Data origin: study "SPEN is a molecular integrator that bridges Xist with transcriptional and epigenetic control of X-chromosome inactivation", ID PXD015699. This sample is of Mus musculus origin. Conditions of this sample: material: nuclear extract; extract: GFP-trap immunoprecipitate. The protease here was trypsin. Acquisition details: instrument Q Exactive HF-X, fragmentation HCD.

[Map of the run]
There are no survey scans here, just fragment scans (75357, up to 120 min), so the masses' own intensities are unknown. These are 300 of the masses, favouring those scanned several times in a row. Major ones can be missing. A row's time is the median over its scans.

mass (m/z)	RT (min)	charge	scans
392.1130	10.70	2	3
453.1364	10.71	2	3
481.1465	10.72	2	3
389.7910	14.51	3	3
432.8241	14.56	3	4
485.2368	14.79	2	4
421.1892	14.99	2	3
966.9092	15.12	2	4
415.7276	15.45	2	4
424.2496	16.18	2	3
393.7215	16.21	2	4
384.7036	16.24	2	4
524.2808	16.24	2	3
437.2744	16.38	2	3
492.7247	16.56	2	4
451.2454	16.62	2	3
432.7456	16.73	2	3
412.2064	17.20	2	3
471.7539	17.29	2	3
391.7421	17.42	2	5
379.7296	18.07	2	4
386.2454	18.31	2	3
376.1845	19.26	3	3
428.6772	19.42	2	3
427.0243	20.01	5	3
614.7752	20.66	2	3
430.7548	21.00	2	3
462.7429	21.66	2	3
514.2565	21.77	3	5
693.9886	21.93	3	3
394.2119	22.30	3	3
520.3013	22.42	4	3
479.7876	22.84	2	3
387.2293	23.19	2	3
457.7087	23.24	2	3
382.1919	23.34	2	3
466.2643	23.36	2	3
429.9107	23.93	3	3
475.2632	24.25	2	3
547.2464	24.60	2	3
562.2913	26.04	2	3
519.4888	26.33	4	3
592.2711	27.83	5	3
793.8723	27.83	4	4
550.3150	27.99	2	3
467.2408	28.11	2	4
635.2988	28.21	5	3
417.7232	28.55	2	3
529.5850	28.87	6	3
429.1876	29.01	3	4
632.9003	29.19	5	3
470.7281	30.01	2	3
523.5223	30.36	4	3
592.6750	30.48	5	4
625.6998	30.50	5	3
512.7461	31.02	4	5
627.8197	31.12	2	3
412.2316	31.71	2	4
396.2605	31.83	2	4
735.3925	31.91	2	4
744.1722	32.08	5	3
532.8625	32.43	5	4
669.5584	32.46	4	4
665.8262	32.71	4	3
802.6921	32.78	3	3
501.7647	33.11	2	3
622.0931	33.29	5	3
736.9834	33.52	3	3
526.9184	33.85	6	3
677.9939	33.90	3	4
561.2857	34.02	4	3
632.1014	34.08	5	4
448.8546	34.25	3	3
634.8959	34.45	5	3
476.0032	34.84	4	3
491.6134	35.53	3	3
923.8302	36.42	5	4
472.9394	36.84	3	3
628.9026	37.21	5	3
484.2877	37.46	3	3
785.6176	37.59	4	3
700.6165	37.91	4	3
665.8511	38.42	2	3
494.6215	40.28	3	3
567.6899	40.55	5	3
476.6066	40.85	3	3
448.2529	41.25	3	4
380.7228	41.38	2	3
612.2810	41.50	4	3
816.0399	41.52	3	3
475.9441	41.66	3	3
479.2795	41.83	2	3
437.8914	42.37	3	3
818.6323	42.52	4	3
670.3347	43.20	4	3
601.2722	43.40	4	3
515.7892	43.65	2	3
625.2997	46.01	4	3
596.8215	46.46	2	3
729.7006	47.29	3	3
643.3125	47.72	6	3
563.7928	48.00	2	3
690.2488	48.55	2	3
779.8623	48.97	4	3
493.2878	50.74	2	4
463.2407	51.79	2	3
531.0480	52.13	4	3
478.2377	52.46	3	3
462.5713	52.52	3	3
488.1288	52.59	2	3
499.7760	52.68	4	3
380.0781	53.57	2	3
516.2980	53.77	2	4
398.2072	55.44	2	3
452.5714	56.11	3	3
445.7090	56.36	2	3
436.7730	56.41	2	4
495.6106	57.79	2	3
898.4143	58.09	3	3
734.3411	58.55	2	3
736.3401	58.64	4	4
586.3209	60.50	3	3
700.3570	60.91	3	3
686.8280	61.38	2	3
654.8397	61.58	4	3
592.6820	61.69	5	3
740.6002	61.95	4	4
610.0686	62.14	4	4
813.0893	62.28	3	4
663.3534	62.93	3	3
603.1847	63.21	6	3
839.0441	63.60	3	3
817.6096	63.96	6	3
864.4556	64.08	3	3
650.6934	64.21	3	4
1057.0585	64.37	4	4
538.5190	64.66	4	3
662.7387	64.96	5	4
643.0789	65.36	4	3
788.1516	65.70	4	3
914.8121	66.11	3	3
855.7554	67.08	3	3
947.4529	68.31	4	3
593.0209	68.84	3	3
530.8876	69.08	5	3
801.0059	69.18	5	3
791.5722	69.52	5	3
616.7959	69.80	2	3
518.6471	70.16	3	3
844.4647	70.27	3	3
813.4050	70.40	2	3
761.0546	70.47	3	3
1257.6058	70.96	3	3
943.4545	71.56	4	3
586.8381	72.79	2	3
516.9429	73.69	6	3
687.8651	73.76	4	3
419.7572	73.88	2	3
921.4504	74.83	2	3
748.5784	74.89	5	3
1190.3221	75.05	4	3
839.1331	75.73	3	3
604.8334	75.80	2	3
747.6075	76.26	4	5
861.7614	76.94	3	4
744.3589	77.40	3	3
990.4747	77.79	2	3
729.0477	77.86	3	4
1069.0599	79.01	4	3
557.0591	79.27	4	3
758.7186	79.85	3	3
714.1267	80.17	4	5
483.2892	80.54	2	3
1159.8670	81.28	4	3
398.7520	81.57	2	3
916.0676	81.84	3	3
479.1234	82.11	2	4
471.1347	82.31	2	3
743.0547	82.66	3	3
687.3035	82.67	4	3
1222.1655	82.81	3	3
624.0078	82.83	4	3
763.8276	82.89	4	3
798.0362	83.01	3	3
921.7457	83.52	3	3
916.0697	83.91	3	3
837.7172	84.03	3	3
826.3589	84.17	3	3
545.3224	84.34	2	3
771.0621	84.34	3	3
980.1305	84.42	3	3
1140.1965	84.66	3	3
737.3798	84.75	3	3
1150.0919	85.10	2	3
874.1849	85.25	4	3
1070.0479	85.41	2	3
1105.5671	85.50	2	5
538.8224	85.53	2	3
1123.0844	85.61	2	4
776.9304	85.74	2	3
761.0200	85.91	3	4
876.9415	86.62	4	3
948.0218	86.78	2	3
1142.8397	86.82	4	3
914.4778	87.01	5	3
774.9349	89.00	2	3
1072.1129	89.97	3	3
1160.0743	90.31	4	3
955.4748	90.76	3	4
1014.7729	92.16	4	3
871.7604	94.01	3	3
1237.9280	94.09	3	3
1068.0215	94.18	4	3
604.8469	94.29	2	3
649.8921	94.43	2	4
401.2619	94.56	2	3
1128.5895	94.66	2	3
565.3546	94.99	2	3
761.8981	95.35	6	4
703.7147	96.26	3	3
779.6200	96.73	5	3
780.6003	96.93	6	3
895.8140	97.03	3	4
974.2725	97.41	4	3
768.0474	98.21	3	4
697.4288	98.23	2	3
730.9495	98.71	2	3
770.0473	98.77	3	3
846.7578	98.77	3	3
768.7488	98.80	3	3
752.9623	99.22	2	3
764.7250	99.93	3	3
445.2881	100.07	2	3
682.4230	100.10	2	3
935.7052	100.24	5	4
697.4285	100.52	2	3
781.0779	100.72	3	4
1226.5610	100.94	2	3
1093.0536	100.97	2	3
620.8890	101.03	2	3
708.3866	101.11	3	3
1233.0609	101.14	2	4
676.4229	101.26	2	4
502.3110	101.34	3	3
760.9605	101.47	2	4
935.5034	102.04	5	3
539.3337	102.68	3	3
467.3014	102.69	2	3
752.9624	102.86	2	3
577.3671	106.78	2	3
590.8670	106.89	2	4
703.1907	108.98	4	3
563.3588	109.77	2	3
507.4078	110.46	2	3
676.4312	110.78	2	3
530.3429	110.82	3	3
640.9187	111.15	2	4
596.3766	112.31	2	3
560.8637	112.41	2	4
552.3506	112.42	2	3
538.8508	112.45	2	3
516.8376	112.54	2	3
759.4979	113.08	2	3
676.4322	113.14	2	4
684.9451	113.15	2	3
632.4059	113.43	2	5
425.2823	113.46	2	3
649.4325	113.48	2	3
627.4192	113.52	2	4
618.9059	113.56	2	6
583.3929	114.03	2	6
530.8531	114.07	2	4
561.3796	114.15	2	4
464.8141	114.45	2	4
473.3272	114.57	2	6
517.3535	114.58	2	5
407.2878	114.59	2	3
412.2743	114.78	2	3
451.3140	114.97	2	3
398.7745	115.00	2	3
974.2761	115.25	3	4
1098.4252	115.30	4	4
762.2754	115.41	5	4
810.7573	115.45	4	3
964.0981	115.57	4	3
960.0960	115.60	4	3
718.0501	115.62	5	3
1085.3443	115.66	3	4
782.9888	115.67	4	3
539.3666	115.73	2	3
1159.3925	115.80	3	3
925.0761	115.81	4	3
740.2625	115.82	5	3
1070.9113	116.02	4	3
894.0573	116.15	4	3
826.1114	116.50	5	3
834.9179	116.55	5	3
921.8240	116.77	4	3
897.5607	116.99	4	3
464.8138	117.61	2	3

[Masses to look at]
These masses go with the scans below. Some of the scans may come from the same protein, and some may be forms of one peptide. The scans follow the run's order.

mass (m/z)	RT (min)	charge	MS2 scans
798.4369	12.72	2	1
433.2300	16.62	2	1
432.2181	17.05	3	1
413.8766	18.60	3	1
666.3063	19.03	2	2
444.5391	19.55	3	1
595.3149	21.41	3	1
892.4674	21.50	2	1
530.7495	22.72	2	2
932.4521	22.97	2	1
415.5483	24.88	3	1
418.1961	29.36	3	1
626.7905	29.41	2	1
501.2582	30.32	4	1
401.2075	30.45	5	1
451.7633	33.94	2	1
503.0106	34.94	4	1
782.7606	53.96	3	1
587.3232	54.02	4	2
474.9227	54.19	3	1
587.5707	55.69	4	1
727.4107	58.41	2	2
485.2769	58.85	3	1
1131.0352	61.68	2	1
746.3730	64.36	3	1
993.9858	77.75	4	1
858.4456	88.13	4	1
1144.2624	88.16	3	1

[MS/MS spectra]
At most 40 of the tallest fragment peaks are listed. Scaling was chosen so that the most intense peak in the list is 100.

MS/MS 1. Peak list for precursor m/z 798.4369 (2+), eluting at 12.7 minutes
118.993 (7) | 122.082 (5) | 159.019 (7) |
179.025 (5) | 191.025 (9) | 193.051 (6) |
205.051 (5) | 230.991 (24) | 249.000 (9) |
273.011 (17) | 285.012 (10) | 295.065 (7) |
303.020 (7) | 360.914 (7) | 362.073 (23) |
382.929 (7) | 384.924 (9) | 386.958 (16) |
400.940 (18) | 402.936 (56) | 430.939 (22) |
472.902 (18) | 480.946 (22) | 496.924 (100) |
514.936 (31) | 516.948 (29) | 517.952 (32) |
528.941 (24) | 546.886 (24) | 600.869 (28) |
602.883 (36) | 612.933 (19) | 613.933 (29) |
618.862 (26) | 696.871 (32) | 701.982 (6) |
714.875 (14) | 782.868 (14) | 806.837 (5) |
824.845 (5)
Match: unknown

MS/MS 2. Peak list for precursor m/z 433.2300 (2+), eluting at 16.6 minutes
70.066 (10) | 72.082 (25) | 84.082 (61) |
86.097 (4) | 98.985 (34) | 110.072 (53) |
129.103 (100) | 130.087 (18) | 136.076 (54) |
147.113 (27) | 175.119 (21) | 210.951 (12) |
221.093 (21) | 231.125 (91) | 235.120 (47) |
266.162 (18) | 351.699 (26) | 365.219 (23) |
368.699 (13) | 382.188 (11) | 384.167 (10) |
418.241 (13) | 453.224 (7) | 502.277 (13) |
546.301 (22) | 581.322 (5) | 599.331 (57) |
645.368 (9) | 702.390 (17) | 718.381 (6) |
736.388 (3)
Match: YGVQKDR, confident
Labelled peaks: immonium V (72.082), immonium K-NH3 (84.082), immonium Y (136.076), y1 (175.119), b2 (221.093), y6++ (351.699), y3 (418.241), y4 (546.301), y5 (645.368), y6 (702.390)
Another precursor seems to contribute: KHPHFAK (2+), giving y1 (147.113), b2 (266.162), y3 (365.219), y4 (502.277), y5 (599.331), b6 (718.381), y6 (736.388)

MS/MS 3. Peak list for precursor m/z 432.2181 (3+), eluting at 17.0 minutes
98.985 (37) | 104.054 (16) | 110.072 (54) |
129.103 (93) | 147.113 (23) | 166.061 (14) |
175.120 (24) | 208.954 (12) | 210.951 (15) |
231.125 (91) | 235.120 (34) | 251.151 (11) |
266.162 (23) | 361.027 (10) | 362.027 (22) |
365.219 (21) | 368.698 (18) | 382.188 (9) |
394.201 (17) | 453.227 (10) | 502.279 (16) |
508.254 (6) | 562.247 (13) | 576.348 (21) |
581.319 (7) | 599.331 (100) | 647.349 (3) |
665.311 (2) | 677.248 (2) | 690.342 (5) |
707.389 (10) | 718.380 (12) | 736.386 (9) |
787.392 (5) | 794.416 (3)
Match: LHGAEPKEEER, confident
Labelled peaks: immonium H (110.072), y1 (175.120), b2 (251.151), y6++ (394.201), b5 (508.254), y4 (562.247), y5 (690.342), y6 (787.392)
Another precursor seems to contribute: KHPHFAK (2+), giving y1 (147.113), b2 (266.162), y3 (365.219), y4 (502.279), y5 (599.331), b6 (718.380), y6 (736.386)

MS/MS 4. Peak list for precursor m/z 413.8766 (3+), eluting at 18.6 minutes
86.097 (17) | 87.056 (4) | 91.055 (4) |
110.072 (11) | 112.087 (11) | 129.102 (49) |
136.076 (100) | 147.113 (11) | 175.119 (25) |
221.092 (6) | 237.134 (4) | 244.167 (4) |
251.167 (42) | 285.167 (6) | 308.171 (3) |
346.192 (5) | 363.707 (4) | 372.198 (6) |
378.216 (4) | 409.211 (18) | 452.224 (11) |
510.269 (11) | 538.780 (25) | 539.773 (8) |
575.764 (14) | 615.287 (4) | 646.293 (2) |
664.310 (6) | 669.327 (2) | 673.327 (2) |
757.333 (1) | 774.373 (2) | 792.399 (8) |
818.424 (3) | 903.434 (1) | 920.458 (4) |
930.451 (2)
Relative to scan 2, the neutral mass is about 374.16 Da heavier. Shared peaks include that scan's b2. Moved by the same mass, divided by the ion's charge: scan 2's y3 to 792.399 (y6 here), y4 to 920.458 (y7 here), y6++ to 538.780 (y9++ here).
Match: YGVQKDRMDK, confident
Labelled peaks: immonium R-NH3 (112.087), y1-H2O (129.102), immonium Y (136.076), y1 (147.113), b2 (221.092), y7-NH3++ (452.224), y8++ (510.269), y9++ (538.780), y5-H2O (646.293), y5 (664.310), b6-H2O (673.327), y6 (792.399), y7-NH3 (903.434), y7 (920.458)

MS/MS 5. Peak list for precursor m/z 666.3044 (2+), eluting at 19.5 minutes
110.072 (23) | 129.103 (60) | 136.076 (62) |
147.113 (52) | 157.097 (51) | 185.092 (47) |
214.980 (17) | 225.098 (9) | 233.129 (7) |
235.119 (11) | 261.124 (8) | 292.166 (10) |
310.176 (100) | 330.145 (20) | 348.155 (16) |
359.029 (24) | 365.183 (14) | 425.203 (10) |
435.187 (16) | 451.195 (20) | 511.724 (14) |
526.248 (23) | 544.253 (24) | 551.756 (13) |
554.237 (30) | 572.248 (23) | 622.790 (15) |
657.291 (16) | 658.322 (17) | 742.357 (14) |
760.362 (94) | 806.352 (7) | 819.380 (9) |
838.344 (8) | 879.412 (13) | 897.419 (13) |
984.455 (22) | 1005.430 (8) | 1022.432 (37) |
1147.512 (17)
Match: SPYSHPHTDYK, confident
Labelled peaks: immonium H (110.072), y1-H2O (129.103), immonium Y (136.076), y1 (147.113), a2 (157.097), b2 (185.092), int SH (225.098), int PY-CO (233.129), int HP (235.119), int PY (261.124), y2-H2O (292.166), y2 (310.176), b3-H2O (330.145), b3 (348.155), y3 (425.203), b4 (435.187), int PHTD (451.195), b9++ (511.724), y4 (526.248), a5 (544.253), b5-H2O (554.237), b5 (572.248), y10++ (622.790), p-H2O++ (657.291), y6-H2O (742.357), y6 (760.362), b7 (806.352), y7-H2O (879.412), y7 (897.419), y8 (984.455), b9 (1022.432), y9 (1147.512)

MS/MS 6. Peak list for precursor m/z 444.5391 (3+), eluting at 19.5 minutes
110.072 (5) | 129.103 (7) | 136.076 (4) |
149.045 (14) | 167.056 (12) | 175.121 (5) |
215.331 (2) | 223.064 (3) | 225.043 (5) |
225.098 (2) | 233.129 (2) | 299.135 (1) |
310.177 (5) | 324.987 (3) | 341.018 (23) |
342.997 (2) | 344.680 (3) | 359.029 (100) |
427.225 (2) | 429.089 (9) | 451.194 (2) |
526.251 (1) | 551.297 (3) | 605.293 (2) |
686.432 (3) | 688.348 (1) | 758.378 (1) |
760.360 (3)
Same neutral mass as scan 5, in a different charge state and at about the same time. The peaks in common include that scan's y2, y4 and y6.
Match: SPYSHPHTDYK, probable
Labelled peaks: immonium H (110.072), y1-H2O (129.103), immonium Y (136.076), y2 (310.177), y4 (526.251), y6 (760.360)

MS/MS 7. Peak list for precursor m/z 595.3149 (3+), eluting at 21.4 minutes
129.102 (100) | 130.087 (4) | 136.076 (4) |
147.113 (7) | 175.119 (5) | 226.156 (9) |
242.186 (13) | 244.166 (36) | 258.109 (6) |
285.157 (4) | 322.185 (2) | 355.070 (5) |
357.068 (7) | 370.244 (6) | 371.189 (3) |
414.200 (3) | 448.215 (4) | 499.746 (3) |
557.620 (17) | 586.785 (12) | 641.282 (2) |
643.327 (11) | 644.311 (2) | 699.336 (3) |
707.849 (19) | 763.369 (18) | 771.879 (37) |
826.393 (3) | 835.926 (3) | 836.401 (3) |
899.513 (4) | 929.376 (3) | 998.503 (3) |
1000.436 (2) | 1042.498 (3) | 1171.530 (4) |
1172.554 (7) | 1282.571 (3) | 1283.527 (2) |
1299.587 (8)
Match: IKQEISSPSRDNGQPK, confident
Labelled peaks: y1-H2O (129.102), y1-NH3 (130.087), y1 (147.113), y2-H2O (226.156), b2 (242.186), y2 (244.166), int QE (258.109), b3 (370.244), y15+++ (557.620), y11++ (586.785), y6-NH3 (641.282), y12++ (643.327), y13-NH3++ (699.336), y13++ (707.849), y14-NH3++ (763.369), y14++ (771.879), y15++ (835.926), y9 (998.503)

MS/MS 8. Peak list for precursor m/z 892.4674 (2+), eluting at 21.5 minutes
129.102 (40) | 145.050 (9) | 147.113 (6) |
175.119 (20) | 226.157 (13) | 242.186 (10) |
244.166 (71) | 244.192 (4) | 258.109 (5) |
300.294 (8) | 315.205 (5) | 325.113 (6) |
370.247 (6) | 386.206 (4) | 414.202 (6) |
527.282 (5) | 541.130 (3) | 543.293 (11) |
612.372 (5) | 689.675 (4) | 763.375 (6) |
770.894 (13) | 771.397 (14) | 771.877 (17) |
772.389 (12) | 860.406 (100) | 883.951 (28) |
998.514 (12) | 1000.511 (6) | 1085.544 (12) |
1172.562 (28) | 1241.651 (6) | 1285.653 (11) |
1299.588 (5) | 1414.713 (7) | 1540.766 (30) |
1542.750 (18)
Same neutral mass as scan 7, in a different charge state and at about the same time. Recurring here: scan 7's b2, b3, y1, y2, y9 and y14++.
Match: IKQEISSPSRDNGQPK, confident
Labelled peaks: y1-H2O (129.102), y1 (147.113), y2-H2O (226.157), b2 (242.186), y2 (244.166), int QE (258.109), b3 (370.247), int KQE (386.206), y5 (543.293), b5 (612.372), y14-NH3++ (763.375), b14++ (770.894), b14++ isotope (771.397), y14++ (771.877), p-NH3++ (883.951), y9 (998.514), y10 (1085.544), y11 (1172.562), b11 (1241.651), y12 (1285.653), y13 (1414.713), b14 (1540.766), y14 (1542.750)

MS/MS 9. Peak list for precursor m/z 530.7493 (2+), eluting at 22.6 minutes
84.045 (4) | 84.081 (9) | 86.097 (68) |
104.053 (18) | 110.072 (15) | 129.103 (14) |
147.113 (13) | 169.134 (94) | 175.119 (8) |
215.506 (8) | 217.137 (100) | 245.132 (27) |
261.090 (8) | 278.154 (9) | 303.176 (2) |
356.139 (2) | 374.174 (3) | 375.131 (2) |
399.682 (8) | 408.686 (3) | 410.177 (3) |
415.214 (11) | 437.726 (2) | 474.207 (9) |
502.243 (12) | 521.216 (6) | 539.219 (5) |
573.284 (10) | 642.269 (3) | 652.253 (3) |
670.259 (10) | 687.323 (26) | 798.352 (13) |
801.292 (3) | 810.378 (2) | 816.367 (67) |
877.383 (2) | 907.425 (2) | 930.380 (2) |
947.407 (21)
Match: LMENASHMK, confident
Labelled peaks: immonium E-H2O (84.045), immonium K-NH3 (84.081), immonium L/I (86.097), immonium M (104.053), immonium H (110.072), y1-H2O (129.103), y1 (147.113), a2 (217.137), b2 (245.132), int ME (261.090), y2 (278.154), int SHM (356.139), b3 (374.174), int MEN (375.131), y7-H2O++ (399.682), y7++ (408.686), int NASH (410.177), y3 (415.214), y8++ (474.207), y4 (502.243), y5 (573.284), y6 (687.323), y7-H2O (798.352), y7 (816.367), y8-NH3 (930.380), y8 (947.407)

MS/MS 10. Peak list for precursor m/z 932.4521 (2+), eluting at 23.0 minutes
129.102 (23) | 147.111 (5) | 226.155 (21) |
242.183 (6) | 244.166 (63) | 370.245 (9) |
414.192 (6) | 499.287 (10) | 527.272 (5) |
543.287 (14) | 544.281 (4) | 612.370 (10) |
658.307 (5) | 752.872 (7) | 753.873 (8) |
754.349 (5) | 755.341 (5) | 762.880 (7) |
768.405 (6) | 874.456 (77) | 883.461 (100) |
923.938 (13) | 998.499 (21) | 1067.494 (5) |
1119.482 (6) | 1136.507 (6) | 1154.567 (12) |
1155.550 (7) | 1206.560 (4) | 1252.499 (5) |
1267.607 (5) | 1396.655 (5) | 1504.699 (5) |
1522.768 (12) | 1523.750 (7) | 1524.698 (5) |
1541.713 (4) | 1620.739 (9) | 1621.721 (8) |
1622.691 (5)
Against scan 7, this peptide measures about 79.97 Da heavier. The peaks in common include that scan's b2, b3, y1, y2 and y9.
Match: IKQEISS[+79.9663]PSRDNGQPK, likely; IKQEIS[+79.9663]SPSRDNGQPK, unlikely
Labelled peaks, assuming the first: y1-H2O (129.102), y1 (147.111), y2-H2O (226.155), b2 (242.183), y2 (244.166), b3 (370.245), b4 (499.287), y5 (543.287), b5 (612.370), y6 (658.307), y14-H3PO4++ (762.880), p-H3PO4++ (883.461), p-NH3++ (923.938), y9 (998.499), y11-H3PO4 (1154.567), y13-H3PO4 (1396.655), b14-H3PO4 (1522.768), b14 (1620.739), y14 (1622.691)

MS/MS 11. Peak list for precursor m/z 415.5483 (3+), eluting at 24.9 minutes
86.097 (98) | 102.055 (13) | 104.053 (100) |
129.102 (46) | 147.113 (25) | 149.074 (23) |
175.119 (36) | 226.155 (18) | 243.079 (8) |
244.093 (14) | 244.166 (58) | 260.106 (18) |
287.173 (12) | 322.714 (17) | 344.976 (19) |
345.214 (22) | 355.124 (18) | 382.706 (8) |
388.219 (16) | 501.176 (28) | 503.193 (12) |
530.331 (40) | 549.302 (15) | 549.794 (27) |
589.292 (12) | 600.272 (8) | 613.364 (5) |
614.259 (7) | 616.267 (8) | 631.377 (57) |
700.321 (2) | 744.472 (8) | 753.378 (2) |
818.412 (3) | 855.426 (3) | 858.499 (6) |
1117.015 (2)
Match: M[+15.9949]QE[-18.0106]NITGKTPK, probable
Labelled peaks: immonium L/I (86.097), immonium M (104.053), y1-H2O (129.102), y1 (147.113), y2-H2O (226.155), y2 (244.166), int TGK (287.173), y3 (345.214), int TGKT (388.219), b4 (501.176), y5 (530.331), y10++ (549.302), y6-H2O (613.364), b5 (614.259), y6 (631.377), y8 (858.499)

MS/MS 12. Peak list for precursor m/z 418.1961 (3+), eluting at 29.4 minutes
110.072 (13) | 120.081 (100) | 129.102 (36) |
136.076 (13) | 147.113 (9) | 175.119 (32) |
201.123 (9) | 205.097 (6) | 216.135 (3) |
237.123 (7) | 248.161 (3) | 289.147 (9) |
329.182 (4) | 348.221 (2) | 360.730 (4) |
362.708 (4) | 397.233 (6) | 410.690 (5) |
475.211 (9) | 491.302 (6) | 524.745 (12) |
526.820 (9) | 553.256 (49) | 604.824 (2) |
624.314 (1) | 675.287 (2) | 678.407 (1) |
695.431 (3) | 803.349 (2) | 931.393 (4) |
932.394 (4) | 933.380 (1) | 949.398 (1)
Match: FGVEQDRMDR, confident
Labelled peaks: immonium F (120.081), y1 (175.119), b2 (205.097), y4++ (289.147), y6++ (410.690), y7++ (475.211), y8++ (524.745), y9++ (553.256), y5-NH3 (675.287), y6-NH3 (803.349), y7-NH3 (932.394)

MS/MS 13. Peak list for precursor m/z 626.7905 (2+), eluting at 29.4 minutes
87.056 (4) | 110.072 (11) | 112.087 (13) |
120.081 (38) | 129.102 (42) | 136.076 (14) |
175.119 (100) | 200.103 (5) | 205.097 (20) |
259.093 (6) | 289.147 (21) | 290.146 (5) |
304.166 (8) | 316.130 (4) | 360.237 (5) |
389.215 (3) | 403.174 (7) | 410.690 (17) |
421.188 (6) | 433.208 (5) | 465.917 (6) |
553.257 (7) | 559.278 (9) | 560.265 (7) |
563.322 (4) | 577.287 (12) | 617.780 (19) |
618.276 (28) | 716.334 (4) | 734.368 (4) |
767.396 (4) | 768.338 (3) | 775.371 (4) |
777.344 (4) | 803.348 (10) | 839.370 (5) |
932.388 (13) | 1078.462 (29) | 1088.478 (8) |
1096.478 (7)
Same neutral mass as scan 12, in a different charge state and at about the same time. Recurring here: that scan's b2, y1, y6++ and y9++.
Match: FGVEQDRMDR, confident
Labelled peaks: immonium R-NH3 (112.087), immonium F (120.081), y1 (175.119), b2 (205.097), y2 (290.146), b3 (304.166), y3-H2O (403.174), y6++ (410.690), y3 (421.188), b4 (433.208), y9++ (553.257), y4-H2O (559.278), y4-NH3 (560.265), y4 (577.287), p-H2O++ (617.780), p-NH3++ (618.276), y6-NH3 (803.348), y7-NH3 (932.388), b9 (1078.462), y9-NH3 (1088.478)

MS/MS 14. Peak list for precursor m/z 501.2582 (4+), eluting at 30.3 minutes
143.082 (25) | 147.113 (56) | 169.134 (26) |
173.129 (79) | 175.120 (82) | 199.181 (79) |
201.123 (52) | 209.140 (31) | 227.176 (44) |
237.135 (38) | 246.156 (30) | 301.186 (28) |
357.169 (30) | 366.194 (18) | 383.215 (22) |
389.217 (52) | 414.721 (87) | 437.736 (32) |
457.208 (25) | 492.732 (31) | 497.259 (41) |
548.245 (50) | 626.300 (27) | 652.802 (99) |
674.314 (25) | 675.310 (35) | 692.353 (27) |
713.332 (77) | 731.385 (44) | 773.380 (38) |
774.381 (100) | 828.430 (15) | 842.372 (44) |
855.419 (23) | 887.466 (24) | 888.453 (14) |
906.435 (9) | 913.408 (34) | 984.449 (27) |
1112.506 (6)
Match: HVKVPTDIQAAESENHAR, confident
Labelled peaks: int AA (143.082), y1 (175.120), a2 (209.140), b2 (237.135), y2 (246.156), y6++ (357.169), y3-NH3 (366.194), y3 (383.215), b7++ (389.217), y8++ (457.208), y9++ (492.732), y4 (497.259), y10-NH3++ (548.245), y5 (626.300), y6 (713.332), y7 (842.372), y8 (913.408), y9 (984.449), y10 (1112.506)

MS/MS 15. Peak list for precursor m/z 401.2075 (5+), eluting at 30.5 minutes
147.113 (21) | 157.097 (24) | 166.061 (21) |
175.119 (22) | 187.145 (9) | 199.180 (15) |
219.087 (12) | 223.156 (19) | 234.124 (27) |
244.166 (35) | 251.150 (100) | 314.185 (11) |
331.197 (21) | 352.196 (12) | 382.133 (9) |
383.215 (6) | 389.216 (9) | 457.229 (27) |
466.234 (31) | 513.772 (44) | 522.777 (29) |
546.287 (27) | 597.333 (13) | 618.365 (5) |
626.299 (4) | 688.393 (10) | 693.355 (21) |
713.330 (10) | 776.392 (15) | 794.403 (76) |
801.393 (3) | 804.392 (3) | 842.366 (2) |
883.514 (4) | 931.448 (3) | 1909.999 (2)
The same neutral mass as scan 14, at another charge and at about the same time. The peaks in common include that scan's b7++, y1, y3, y5 and y6.
Match: HVKVPTDIQAAESENHAR, probable
Labelled peaks: y1 (175.119), y3 (383.215), b7++ (389.216), y5 (626.299), y6 (713.330), b15-H2O++ (801.393)

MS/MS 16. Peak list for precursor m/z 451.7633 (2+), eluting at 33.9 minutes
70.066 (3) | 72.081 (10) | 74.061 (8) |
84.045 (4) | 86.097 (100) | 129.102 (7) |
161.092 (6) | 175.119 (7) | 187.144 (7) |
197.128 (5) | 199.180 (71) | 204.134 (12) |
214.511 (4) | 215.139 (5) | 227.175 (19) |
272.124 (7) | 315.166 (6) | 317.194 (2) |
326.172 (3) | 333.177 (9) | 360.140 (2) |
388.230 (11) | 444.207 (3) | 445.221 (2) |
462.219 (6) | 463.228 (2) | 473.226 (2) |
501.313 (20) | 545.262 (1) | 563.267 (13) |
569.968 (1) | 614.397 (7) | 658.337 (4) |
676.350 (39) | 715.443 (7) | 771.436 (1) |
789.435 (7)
Match: IILTEEGK, confident
Labelled peaks: immonium T (74.061), immonium E-H2O (84.045), immonium L/I (86.097), y1-H2O (129.102), int LT-CO (187.144), int LT-H2O (197.128), a2 (199.180), y2 (204.134), int LT (215.139), b2 (227.175), y3-H2O (315.166), y3 (333.177), int TEE (360.140), y4-H2O (444.207), y4 (462.219), int LTEE (473.226), y5-H2O (545.262), y5 (563.267), y6-H2O (658.337), y6 (676.350), y7 (789.435)

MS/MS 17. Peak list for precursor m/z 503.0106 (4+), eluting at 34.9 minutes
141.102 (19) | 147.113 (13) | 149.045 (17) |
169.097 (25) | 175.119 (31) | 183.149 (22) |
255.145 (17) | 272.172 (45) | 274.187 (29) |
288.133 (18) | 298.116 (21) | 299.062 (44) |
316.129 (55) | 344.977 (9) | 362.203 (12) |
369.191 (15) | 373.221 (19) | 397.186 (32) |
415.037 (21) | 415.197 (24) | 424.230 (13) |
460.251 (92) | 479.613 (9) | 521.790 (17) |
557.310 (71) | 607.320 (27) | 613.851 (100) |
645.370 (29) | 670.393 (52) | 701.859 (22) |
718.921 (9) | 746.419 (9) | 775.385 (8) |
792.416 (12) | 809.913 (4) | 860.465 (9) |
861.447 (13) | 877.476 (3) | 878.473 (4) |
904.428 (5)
Match: DVREFRKPEASSFSTPR, probable
Labelled peaks: y1 (175.119), y2-NH3 (255.145), y2 (272.172), y3 (373.221), y4 (460.251), y5 (607.320), b12++ (701.859), b13++ (775.385)
Another precursor seems to contribute: RFLLDTNK (2+), giving y1 (147.113), y3 (362.203), b5 (645.370), b6 (746.419), b7 (860.465)

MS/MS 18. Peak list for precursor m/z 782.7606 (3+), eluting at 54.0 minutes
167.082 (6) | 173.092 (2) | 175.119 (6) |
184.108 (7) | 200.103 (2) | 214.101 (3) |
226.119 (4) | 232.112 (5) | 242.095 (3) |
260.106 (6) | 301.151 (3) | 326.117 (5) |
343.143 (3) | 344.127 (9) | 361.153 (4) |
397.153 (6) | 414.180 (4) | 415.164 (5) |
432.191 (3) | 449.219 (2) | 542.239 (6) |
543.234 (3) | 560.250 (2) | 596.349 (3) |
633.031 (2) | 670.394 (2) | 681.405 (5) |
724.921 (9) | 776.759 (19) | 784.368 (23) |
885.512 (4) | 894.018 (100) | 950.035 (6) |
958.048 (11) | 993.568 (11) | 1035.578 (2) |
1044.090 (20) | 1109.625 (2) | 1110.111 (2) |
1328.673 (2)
Match: QMTAQPQLSGPVIRQPPTLQR, probable
Labelled peaks: int TA (173.092), y1 (175.119), int AQ (200.103), int QP (226.119), a2 (232.112), b2-H2O (242.095), b2 (260.106), int TAQ (301.151), b3-H2O (343.143), b3-NH3 (344.127), b3 (361.153), b4-H2O (414.180), b4-NH3 (415.164), b4 (432.191), b5-H2O (542.239), b5 (560.250), y5-H2O (596.349), y12++ (681.405), y13++ (724.921), p-H2O+++ (776.759), y16-NH3++ (885.512), y16++ (894.018), y17++ (958.048), y18++ (993.568), y19-NH3++ (1035.578), y19++ (1044.090)

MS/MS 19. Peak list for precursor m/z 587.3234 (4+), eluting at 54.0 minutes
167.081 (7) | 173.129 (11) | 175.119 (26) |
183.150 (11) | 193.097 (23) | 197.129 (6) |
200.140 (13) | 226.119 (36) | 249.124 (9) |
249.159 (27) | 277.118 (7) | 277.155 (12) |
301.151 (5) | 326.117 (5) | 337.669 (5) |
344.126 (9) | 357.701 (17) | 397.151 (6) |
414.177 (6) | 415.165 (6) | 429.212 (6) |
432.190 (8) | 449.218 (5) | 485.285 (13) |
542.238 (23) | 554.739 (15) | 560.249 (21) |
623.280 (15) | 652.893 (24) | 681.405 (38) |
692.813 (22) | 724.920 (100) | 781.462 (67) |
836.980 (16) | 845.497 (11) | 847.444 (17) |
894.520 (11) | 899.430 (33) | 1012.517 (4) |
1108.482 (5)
The same neutral mass as scan 18, at another charge and at about the same time. Recurring here: that scan's b4, b5, y1, y12++ and y13++.
Match: QMTAQPQLSGPVIRQPPTLQR, probable
Labelled peaks: y1 (175.119), int PV (197.129), int QP (226.119), int TAQ (301.151), b3-NH3 (344.126), b4-H2O (414.177), b4-NH3 (415.165), b4 (432.190), b5-H2O (542.238), b5 (560.249), y11++ (652.893), y12++ (681.405), y13++ (724.920), y14++ (781.462), y15-NH3++ (836.980), y15++ (845.497)

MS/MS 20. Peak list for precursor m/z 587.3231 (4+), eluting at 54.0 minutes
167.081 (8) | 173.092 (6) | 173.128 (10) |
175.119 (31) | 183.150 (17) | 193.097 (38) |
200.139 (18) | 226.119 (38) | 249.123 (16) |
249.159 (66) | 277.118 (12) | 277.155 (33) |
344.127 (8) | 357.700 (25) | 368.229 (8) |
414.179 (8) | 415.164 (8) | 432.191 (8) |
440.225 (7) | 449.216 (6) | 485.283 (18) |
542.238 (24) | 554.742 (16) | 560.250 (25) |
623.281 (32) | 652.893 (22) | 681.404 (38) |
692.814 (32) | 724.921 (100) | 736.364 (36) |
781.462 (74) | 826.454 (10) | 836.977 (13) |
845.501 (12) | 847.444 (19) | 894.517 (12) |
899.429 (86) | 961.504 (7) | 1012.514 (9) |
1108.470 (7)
Same precursor as scan 19 and at about the same time. Recurring here: that scan's b4, b5, y1, y11++, y12++, y13++ and y14++.
Match: QMTAQPQLSGPVIRQPPTLQR, probable
Labelled peaks: y1 (175.119), b3-NH3 (344.127), b4-H2O (414.179), b4-NH3 (415.164), b4 (432.191), b5-H2O (542.238), b5 (560.250), y11++ (652.893), y12++ (681.404), y13++ (724.921), y14++ (781.462), y15-NH3++ (836.977)

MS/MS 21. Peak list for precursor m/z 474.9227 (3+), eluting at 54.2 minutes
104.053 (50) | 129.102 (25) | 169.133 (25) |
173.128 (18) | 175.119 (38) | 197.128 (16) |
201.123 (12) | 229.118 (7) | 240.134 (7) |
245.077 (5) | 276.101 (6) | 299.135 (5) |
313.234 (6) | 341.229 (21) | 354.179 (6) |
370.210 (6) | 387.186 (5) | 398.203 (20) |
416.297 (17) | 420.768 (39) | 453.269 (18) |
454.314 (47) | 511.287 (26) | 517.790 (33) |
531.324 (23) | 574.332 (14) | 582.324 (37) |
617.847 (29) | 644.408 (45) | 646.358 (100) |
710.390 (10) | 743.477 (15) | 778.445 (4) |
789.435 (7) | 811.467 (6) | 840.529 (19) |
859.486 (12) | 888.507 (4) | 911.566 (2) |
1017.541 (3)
Match: MGSIEVLQSFRR, confident
Labelled peaks: immonium M (104.053), y1 (175.119), b3 (276.101), int GSIE (387.186), y7++ (453.269), y8++ (517.790), y9++ (574.332), y10++ (617.847), y11++ (646.358), y6-NH3 (789.435), y7-NH3 (888.507), y8-NH3 (1017.541)

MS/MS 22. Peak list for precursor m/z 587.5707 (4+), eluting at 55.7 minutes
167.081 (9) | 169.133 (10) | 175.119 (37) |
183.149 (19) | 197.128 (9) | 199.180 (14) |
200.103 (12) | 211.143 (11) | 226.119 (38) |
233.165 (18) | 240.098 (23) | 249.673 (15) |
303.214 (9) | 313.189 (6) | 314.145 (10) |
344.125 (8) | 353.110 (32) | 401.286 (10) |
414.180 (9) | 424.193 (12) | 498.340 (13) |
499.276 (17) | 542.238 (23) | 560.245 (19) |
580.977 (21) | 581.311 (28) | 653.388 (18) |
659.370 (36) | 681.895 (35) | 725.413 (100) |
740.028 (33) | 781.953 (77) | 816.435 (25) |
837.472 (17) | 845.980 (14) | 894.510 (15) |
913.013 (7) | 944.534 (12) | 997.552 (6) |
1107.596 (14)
Relative to scan 19, this peptide measures about 0.99 Da heavier. Recurring here: scan 19's b5 and y1. Moved by the same mass, divided by the ion's charge: scan 19's y11++ to 653.388, y12++ to 681.895, y13++ to 725.413, y14++ to 781.953, y15++ to 845.980.
Match: QMTAQPQLSGPVIRQPPTLQ[+0.9840]R, possible; QMTAQPQLSGPVIRQ[+0.9840]PPTLQR, unlikely
Labelled peaks, assuming the first: int PV-CO (169.133), y1 (175.119), int PV (197.128), int AQ (200.103), int QP (226.119), b3-NH3 (344.125), b4-H2O (414.180), b5-H2O (542.238), b5 (560.245), y11++ (653.388), y12++ (681.895), y13++ (725.413), y14++ (781.953), y15-NH3++ (837.472), y15++ (845.980), y16++ (894.510)

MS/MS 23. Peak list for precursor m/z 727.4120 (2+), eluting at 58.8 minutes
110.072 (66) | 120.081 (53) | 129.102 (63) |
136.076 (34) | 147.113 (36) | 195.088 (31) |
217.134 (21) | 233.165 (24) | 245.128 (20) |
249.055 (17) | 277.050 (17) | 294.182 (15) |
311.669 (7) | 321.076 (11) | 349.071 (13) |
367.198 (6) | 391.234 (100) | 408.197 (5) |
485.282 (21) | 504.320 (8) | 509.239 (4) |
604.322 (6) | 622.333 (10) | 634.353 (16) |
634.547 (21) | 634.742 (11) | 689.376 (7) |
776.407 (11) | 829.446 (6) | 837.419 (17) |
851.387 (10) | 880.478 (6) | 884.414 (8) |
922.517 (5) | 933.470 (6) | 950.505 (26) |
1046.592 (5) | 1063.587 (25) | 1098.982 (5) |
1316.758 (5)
Match: HGVNTISQIIPFK, confident
Labelled peaks: immonium H (110.072), immonium F (120.081), y1-H2O (129.102), y1 (147.113), b2 (195.088), int PF-CO (217.134), int PF (245.128), y2 (294.182), b6++ (311.669), y3 (391.234), b4 (408.197), y4 (504.320), b5 (509.239), b6-H2O (604.322), b6 (622.333), b8 (837.419), b9-NH3 (933.470), b9 (950.505), b10 (1063.587), y12 (1316.758)

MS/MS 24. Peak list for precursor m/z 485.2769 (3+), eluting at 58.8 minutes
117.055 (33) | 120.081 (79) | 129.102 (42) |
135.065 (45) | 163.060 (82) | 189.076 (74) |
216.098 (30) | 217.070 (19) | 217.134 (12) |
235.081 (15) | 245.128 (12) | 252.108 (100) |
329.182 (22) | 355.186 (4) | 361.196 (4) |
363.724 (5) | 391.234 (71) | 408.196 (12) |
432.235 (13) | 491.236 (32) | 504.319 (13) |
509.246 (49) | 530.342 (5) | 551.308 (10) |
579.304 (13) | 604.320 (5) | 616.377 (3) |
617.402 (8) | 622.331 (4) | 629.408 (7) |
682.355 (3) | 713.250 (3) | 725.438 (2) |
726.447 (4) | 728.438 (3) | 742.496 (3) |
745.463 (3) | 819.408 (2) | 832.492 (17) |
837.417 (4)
The same neutral mass as scan 23, at another charge and at about the same time. Recurring here: scan 23's b4, b5, b6, b8, y3 and y4.
Match: HGVNTISQIIPFK, confident
Labelled peaks: immonium F (120.081), y1-H2O (129.102), int NTI (329.182), b7++ (355.186), y3 (391.234), b4 (408.196), b5-H2O (491.236), y4 (504.319), b5 (509.246), b6-H2O (604.320), y5 (617.402), b6 (622.331), y6-NH3 (728.438), y6 (745.463), b8-H2O (819.408), y7 (832.492), b8 (837.417)

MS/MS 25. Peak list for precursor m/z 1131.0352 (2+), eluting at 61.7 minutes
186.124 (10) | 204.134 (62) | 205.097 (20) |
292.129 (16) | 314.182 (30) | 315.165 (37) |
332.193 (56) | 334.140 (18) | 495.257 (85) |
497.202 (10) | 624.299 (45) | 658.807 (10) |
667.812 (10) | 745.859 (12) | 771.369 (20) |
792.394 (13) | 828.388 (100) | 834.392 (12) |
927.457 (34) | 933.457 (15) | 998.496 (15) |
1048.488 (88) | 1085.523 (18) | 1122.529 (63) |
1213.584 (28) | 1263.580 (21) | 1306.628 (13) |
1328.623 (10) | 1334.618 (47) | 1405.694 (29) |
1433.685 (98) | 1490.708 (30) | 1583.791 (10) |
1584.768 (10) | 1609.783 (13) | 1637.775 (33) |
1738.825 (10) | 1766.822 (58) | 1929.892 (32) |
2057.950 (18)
Match: FGVQMDRVDQSAVGFEYQGK, confident
Labelled peaks: y2-H2O (186.124), y2 (204.134), b2 (205.097), int YQ (292.129), y3-H2O (314.182), y3-NH3 (315.165), y3 (332.193), int GFE (334.140), y4 (495.257), int GFEY (497.202), y5 (624.299), b12-H2O++ (658.807), b12++ (667.812), b14++ (745.859), y6 (771.369), y14++ (792.394), y7 (828.388), b7 (834.392), y8 (927.457), b8 (933.457), y9 (998.496), b9 (1048.488), y10 (1085.523), p-NH3++ (1122.529), y11 (1213.584), b11 (1263.580), a12 (1306.628), y12 (1328.623), b12 (1334.618), a13 (1405.694), b13 (1433.685), b14 (1490.708), y14 (1583.791), a15 (1609.783), b15 (1637.775), a16 (1738.825), b16 (1766.822), b17 (1929.892), b18 (2057.950)

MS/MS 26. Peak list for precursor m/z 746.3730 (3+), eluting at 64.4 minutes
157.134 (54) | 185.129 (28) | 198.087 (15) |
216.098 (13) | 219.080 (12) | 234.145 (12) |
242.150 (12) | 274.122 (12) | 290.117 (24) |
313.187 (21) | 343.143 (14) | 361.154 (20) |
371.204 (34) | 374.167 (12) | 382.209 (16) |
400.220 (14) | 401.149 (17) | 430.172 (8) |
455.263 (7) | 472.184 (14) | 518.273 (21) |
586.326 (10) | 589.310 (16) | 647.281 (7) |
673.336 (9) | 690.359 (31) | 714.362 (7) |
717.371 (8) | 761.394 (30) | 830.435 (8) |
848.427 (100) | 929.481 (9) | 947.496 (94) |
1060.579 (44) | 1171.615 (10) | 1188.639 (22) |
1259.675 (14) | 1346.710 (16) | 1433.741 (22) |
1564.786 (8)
Match: ALQSMAAMSSAQIVSATAFHSK, confident
Labelled peaks: a2 (157.134), b2 (185.129), int QS-H2O (198.087), int QS (216.098), int SM (219.080), y2 (234.145), int LQ (242.150), int MAA (274.122), int SMA (290.117), b3 (313.187), int SMAA (361.154), y3 (371.204), int SSAQ (374.167), b4-H2O (382.209), b4 (400.220), y4 (518.273), y5 (589.310), b7 (673.336), y6 (690.359), y14++ (717.371), y7 (761.394), y8 (848.427), y9-H2O (929.481), y9 (947.496), y10 (1060.579), y11-NH3 (1171.615), y11 (1188.639), y12 (1259.675), y13 (1346.710), y14 (1433.741), y15 (1564.786)

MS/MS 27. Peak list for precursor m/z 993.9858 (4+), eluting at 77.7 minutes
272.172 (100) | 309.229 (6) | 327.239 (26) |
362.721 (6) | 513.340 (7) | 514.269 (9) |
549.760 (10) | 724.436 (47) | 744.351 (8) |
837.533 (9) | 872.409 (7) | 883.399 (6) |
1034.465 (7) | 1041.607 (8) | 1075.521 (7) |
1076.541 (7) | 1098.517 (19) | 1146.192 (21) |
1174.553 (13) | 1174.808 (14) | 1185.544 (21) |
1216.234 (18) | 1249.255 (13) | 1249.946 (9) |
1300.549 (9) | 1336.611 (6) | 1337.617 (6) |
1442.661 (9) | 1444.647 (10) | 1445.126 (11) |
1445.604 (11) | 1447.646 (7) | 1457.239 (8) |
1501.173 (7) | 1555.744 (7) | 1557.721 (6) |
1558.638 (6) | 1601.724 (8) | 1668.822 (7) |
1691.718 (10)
Match: VKVPLPHSILSESSDVCLFTKDEFDSPEQTEGFYK picked at isotope +1, probable
Labelled peaks: b3-H2O (309.229), b3 (327.239), y4 (514.269), y9++ (549.760), y6 (744.351), y7 (872.409), y17++ (1034.465), y9 (1098.517), y10 (1185.544), y11 (1300.549), y23++ (1336.611), y25++ (1444.647), y12 (1447.646), y26++ (1501.173), y27++ (1557.721), y14 (1691.718)

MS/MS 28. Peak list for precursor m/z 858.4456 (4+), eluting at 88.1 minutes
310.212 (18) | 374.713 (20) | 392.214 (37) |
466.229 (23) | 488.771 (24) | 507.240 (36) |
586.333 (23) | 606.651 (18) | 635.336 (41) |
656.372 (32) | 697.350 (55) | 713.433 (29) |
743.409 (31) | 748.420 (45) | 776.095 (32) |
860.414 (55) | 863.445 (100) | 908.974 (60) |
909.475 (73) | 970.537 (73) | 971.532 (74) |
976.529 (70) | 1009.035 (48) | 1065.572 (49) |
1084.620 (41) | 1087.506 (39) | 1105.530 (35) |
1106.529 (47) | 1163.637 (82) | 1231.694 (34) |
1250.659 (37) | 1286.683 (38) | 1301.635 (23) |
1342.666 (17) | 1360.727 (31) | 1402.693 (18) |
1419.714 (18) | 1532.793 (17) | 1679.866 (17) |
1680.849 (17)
Match: VPLGSENYASSPVISIHFLQDSLIDLKDSSAK, confident
Labelled peaks: b3 (310.212), y7++ (374.713), y4 (392.214), y9++ (488.771), y5 (507.240), y6 (635.336), b7 (697.350), y7 (748.420), y21+++ (776.095), b8 (860.414), y8 (863.445), y16++ (908.974), y16++ isotope (909.475), y9 (976.529), y18++ (1009.035), y19++ (1065.572), b11-H2O (1087.506), y21++ (1163.637), y23++ (1250.659), b13 (1301.635), y13-NH3 (1402.693), y15 (1679.866)

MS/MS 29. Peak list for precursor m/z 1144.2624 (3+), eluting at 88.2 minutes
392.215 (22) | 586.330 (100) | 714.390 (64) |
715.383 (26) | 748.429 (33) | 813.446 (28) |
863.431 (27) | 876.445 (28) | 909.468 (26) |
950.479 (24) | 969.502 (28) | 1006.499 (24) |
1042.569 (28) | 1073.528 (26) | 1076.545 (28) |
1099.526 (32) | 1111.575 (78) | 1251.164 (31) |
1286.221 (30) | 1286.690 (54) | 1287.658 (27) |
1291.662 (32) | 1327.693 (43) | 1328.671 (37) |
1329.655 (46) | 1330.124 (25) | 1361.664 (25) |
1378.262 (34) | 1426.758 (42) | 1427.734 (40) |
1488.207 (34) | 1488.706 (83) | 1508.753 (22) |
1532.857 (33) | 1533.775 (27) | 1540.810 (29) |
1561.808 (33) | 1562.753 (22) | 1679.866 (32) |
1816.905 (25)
The same neutral mass as scan 28, in a different charge state and at about the same time. Recurring here: scan 28's y4, y7, y8 and y15.
Match: VPLGSENYASSPVISIHFLQDSLIDLKDSSAK, possible
Labelled peaks: y4 (392.215), y7 (748.429), y8 (863.431), b17++ (876.445), b19++ (1006.499), y12 (1291.662), y15 (1679.866), y16 (1816.905)

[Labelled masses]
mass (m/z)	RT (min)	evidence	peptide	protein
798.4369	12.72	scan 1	not assigned	-
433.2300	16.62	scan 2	YGVQKDR	Cttn
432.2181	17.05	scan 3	LHGAEPKEEER	Tet2
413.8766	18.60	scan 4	YGVQKDRMDK	Cttn
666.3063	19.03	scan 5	SPYSHPHTDYK	Tet2
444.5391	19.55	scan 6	SPYSHPHTDYK	Tet2
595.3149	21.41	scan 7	IKQEISSPSRDNGQPK	Tet2
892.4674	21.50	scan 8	IKQEISSPSRDNGQPK	Tet2
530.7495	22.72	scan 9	LMENASHMK	Tet2
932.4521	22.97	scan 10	IKQEISS[+79.9663]PSRDNGQPK (site uncertain)	Tet2
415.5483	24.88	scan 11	M[+15.9949]QE[-18.0106]NITGKTPK	Rsl1d1
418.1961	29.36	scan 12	FGVEQDRMDR	Cttn
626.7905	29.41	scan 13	FGVEQDRMDR	Cttn
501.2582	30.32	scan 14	HVKVPTDIQAAESENHAR	Tet2
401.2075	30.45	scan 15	HVKVPTDIQAAESENHAR	Tet2
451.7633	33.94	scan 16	IILTEEGK	Tead4 (or a close relative)
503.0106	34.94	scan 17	DVREFRKPEASSFSTPR	a variant or close relative of Rsl1d1
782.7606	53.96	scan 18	QMTAQPQLSGPVIRQPPTLQR	Tet2
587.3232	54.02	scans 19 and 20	QMTAQPQLSGPVIRQPPTLQR	Tet2
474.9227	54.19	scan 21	MGSIEVLQSFRR	Tet2
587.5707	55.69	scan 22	QMTAQPQLSGPVIRQPPTLQ[+0.9840]R (site uncertain)	Tet2
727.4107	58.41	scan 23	HGVNTISQIIPFK	Rsl1d1
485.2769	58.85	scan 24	HGVNTISQIIPFK	Rsl1d1
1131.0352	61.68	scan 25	FGVQMDRVDQSAVGFEYQGK	Cttn
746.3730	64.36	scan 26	ALQSMAAMSSAQIVSATAFHSK	Tead4
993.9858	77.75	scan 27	VKVPLPHSILSESSDVCLFTKDEFDSPEQTEGFYK picked at isotope +1	Rsl1d1
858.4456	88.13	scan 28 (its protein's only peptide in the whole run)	VPLGSENYASSPVISIHFLQDSLIDLKDSSAK	Thoc2 (rests on one peptide)
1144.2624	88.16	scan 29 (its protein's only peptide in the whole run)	VPLGSENYASSPVISIHFLQDSLIDLKDSSAK (uncertain)	Thoc2, if the peptide is right (rests on one peptide)

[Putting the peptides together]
- Scans 2, 4, 12, 13 and 25: 4 peptides of Src substrate cortactin (Cttn, Q60598). These scans cover residues 88-97, 125-144 and 310-319 of its 546 residues.
- Scans 3, 5, 6, 7, 8, 9, 10, 14, 15, 18, 19, 20, 21 and 22: 7 peptides of Methylcytosine dioxygenase TET2 (Tet2, Q4JK59). These scans cover residues 952-967, 998-1015, 1224-1234, 1354-1365, 1417-1446 and 1665-1675 of its 1912 residues.
- Scans 11, 17, 23, 24 and 27: 4 peptides of Ribosomal L1 domain-containing protein 1 (Rsl1d1, Q8BVY0) or of its close relatives.
- Scans 16 and 26: 2 peptides of Transcriptional enhancer factor TEF-3 (Tead4, Q62296). These scans cover residues 59-66 and 119-140 of its 427 residues. 1 of the peptides could also come from a close relative.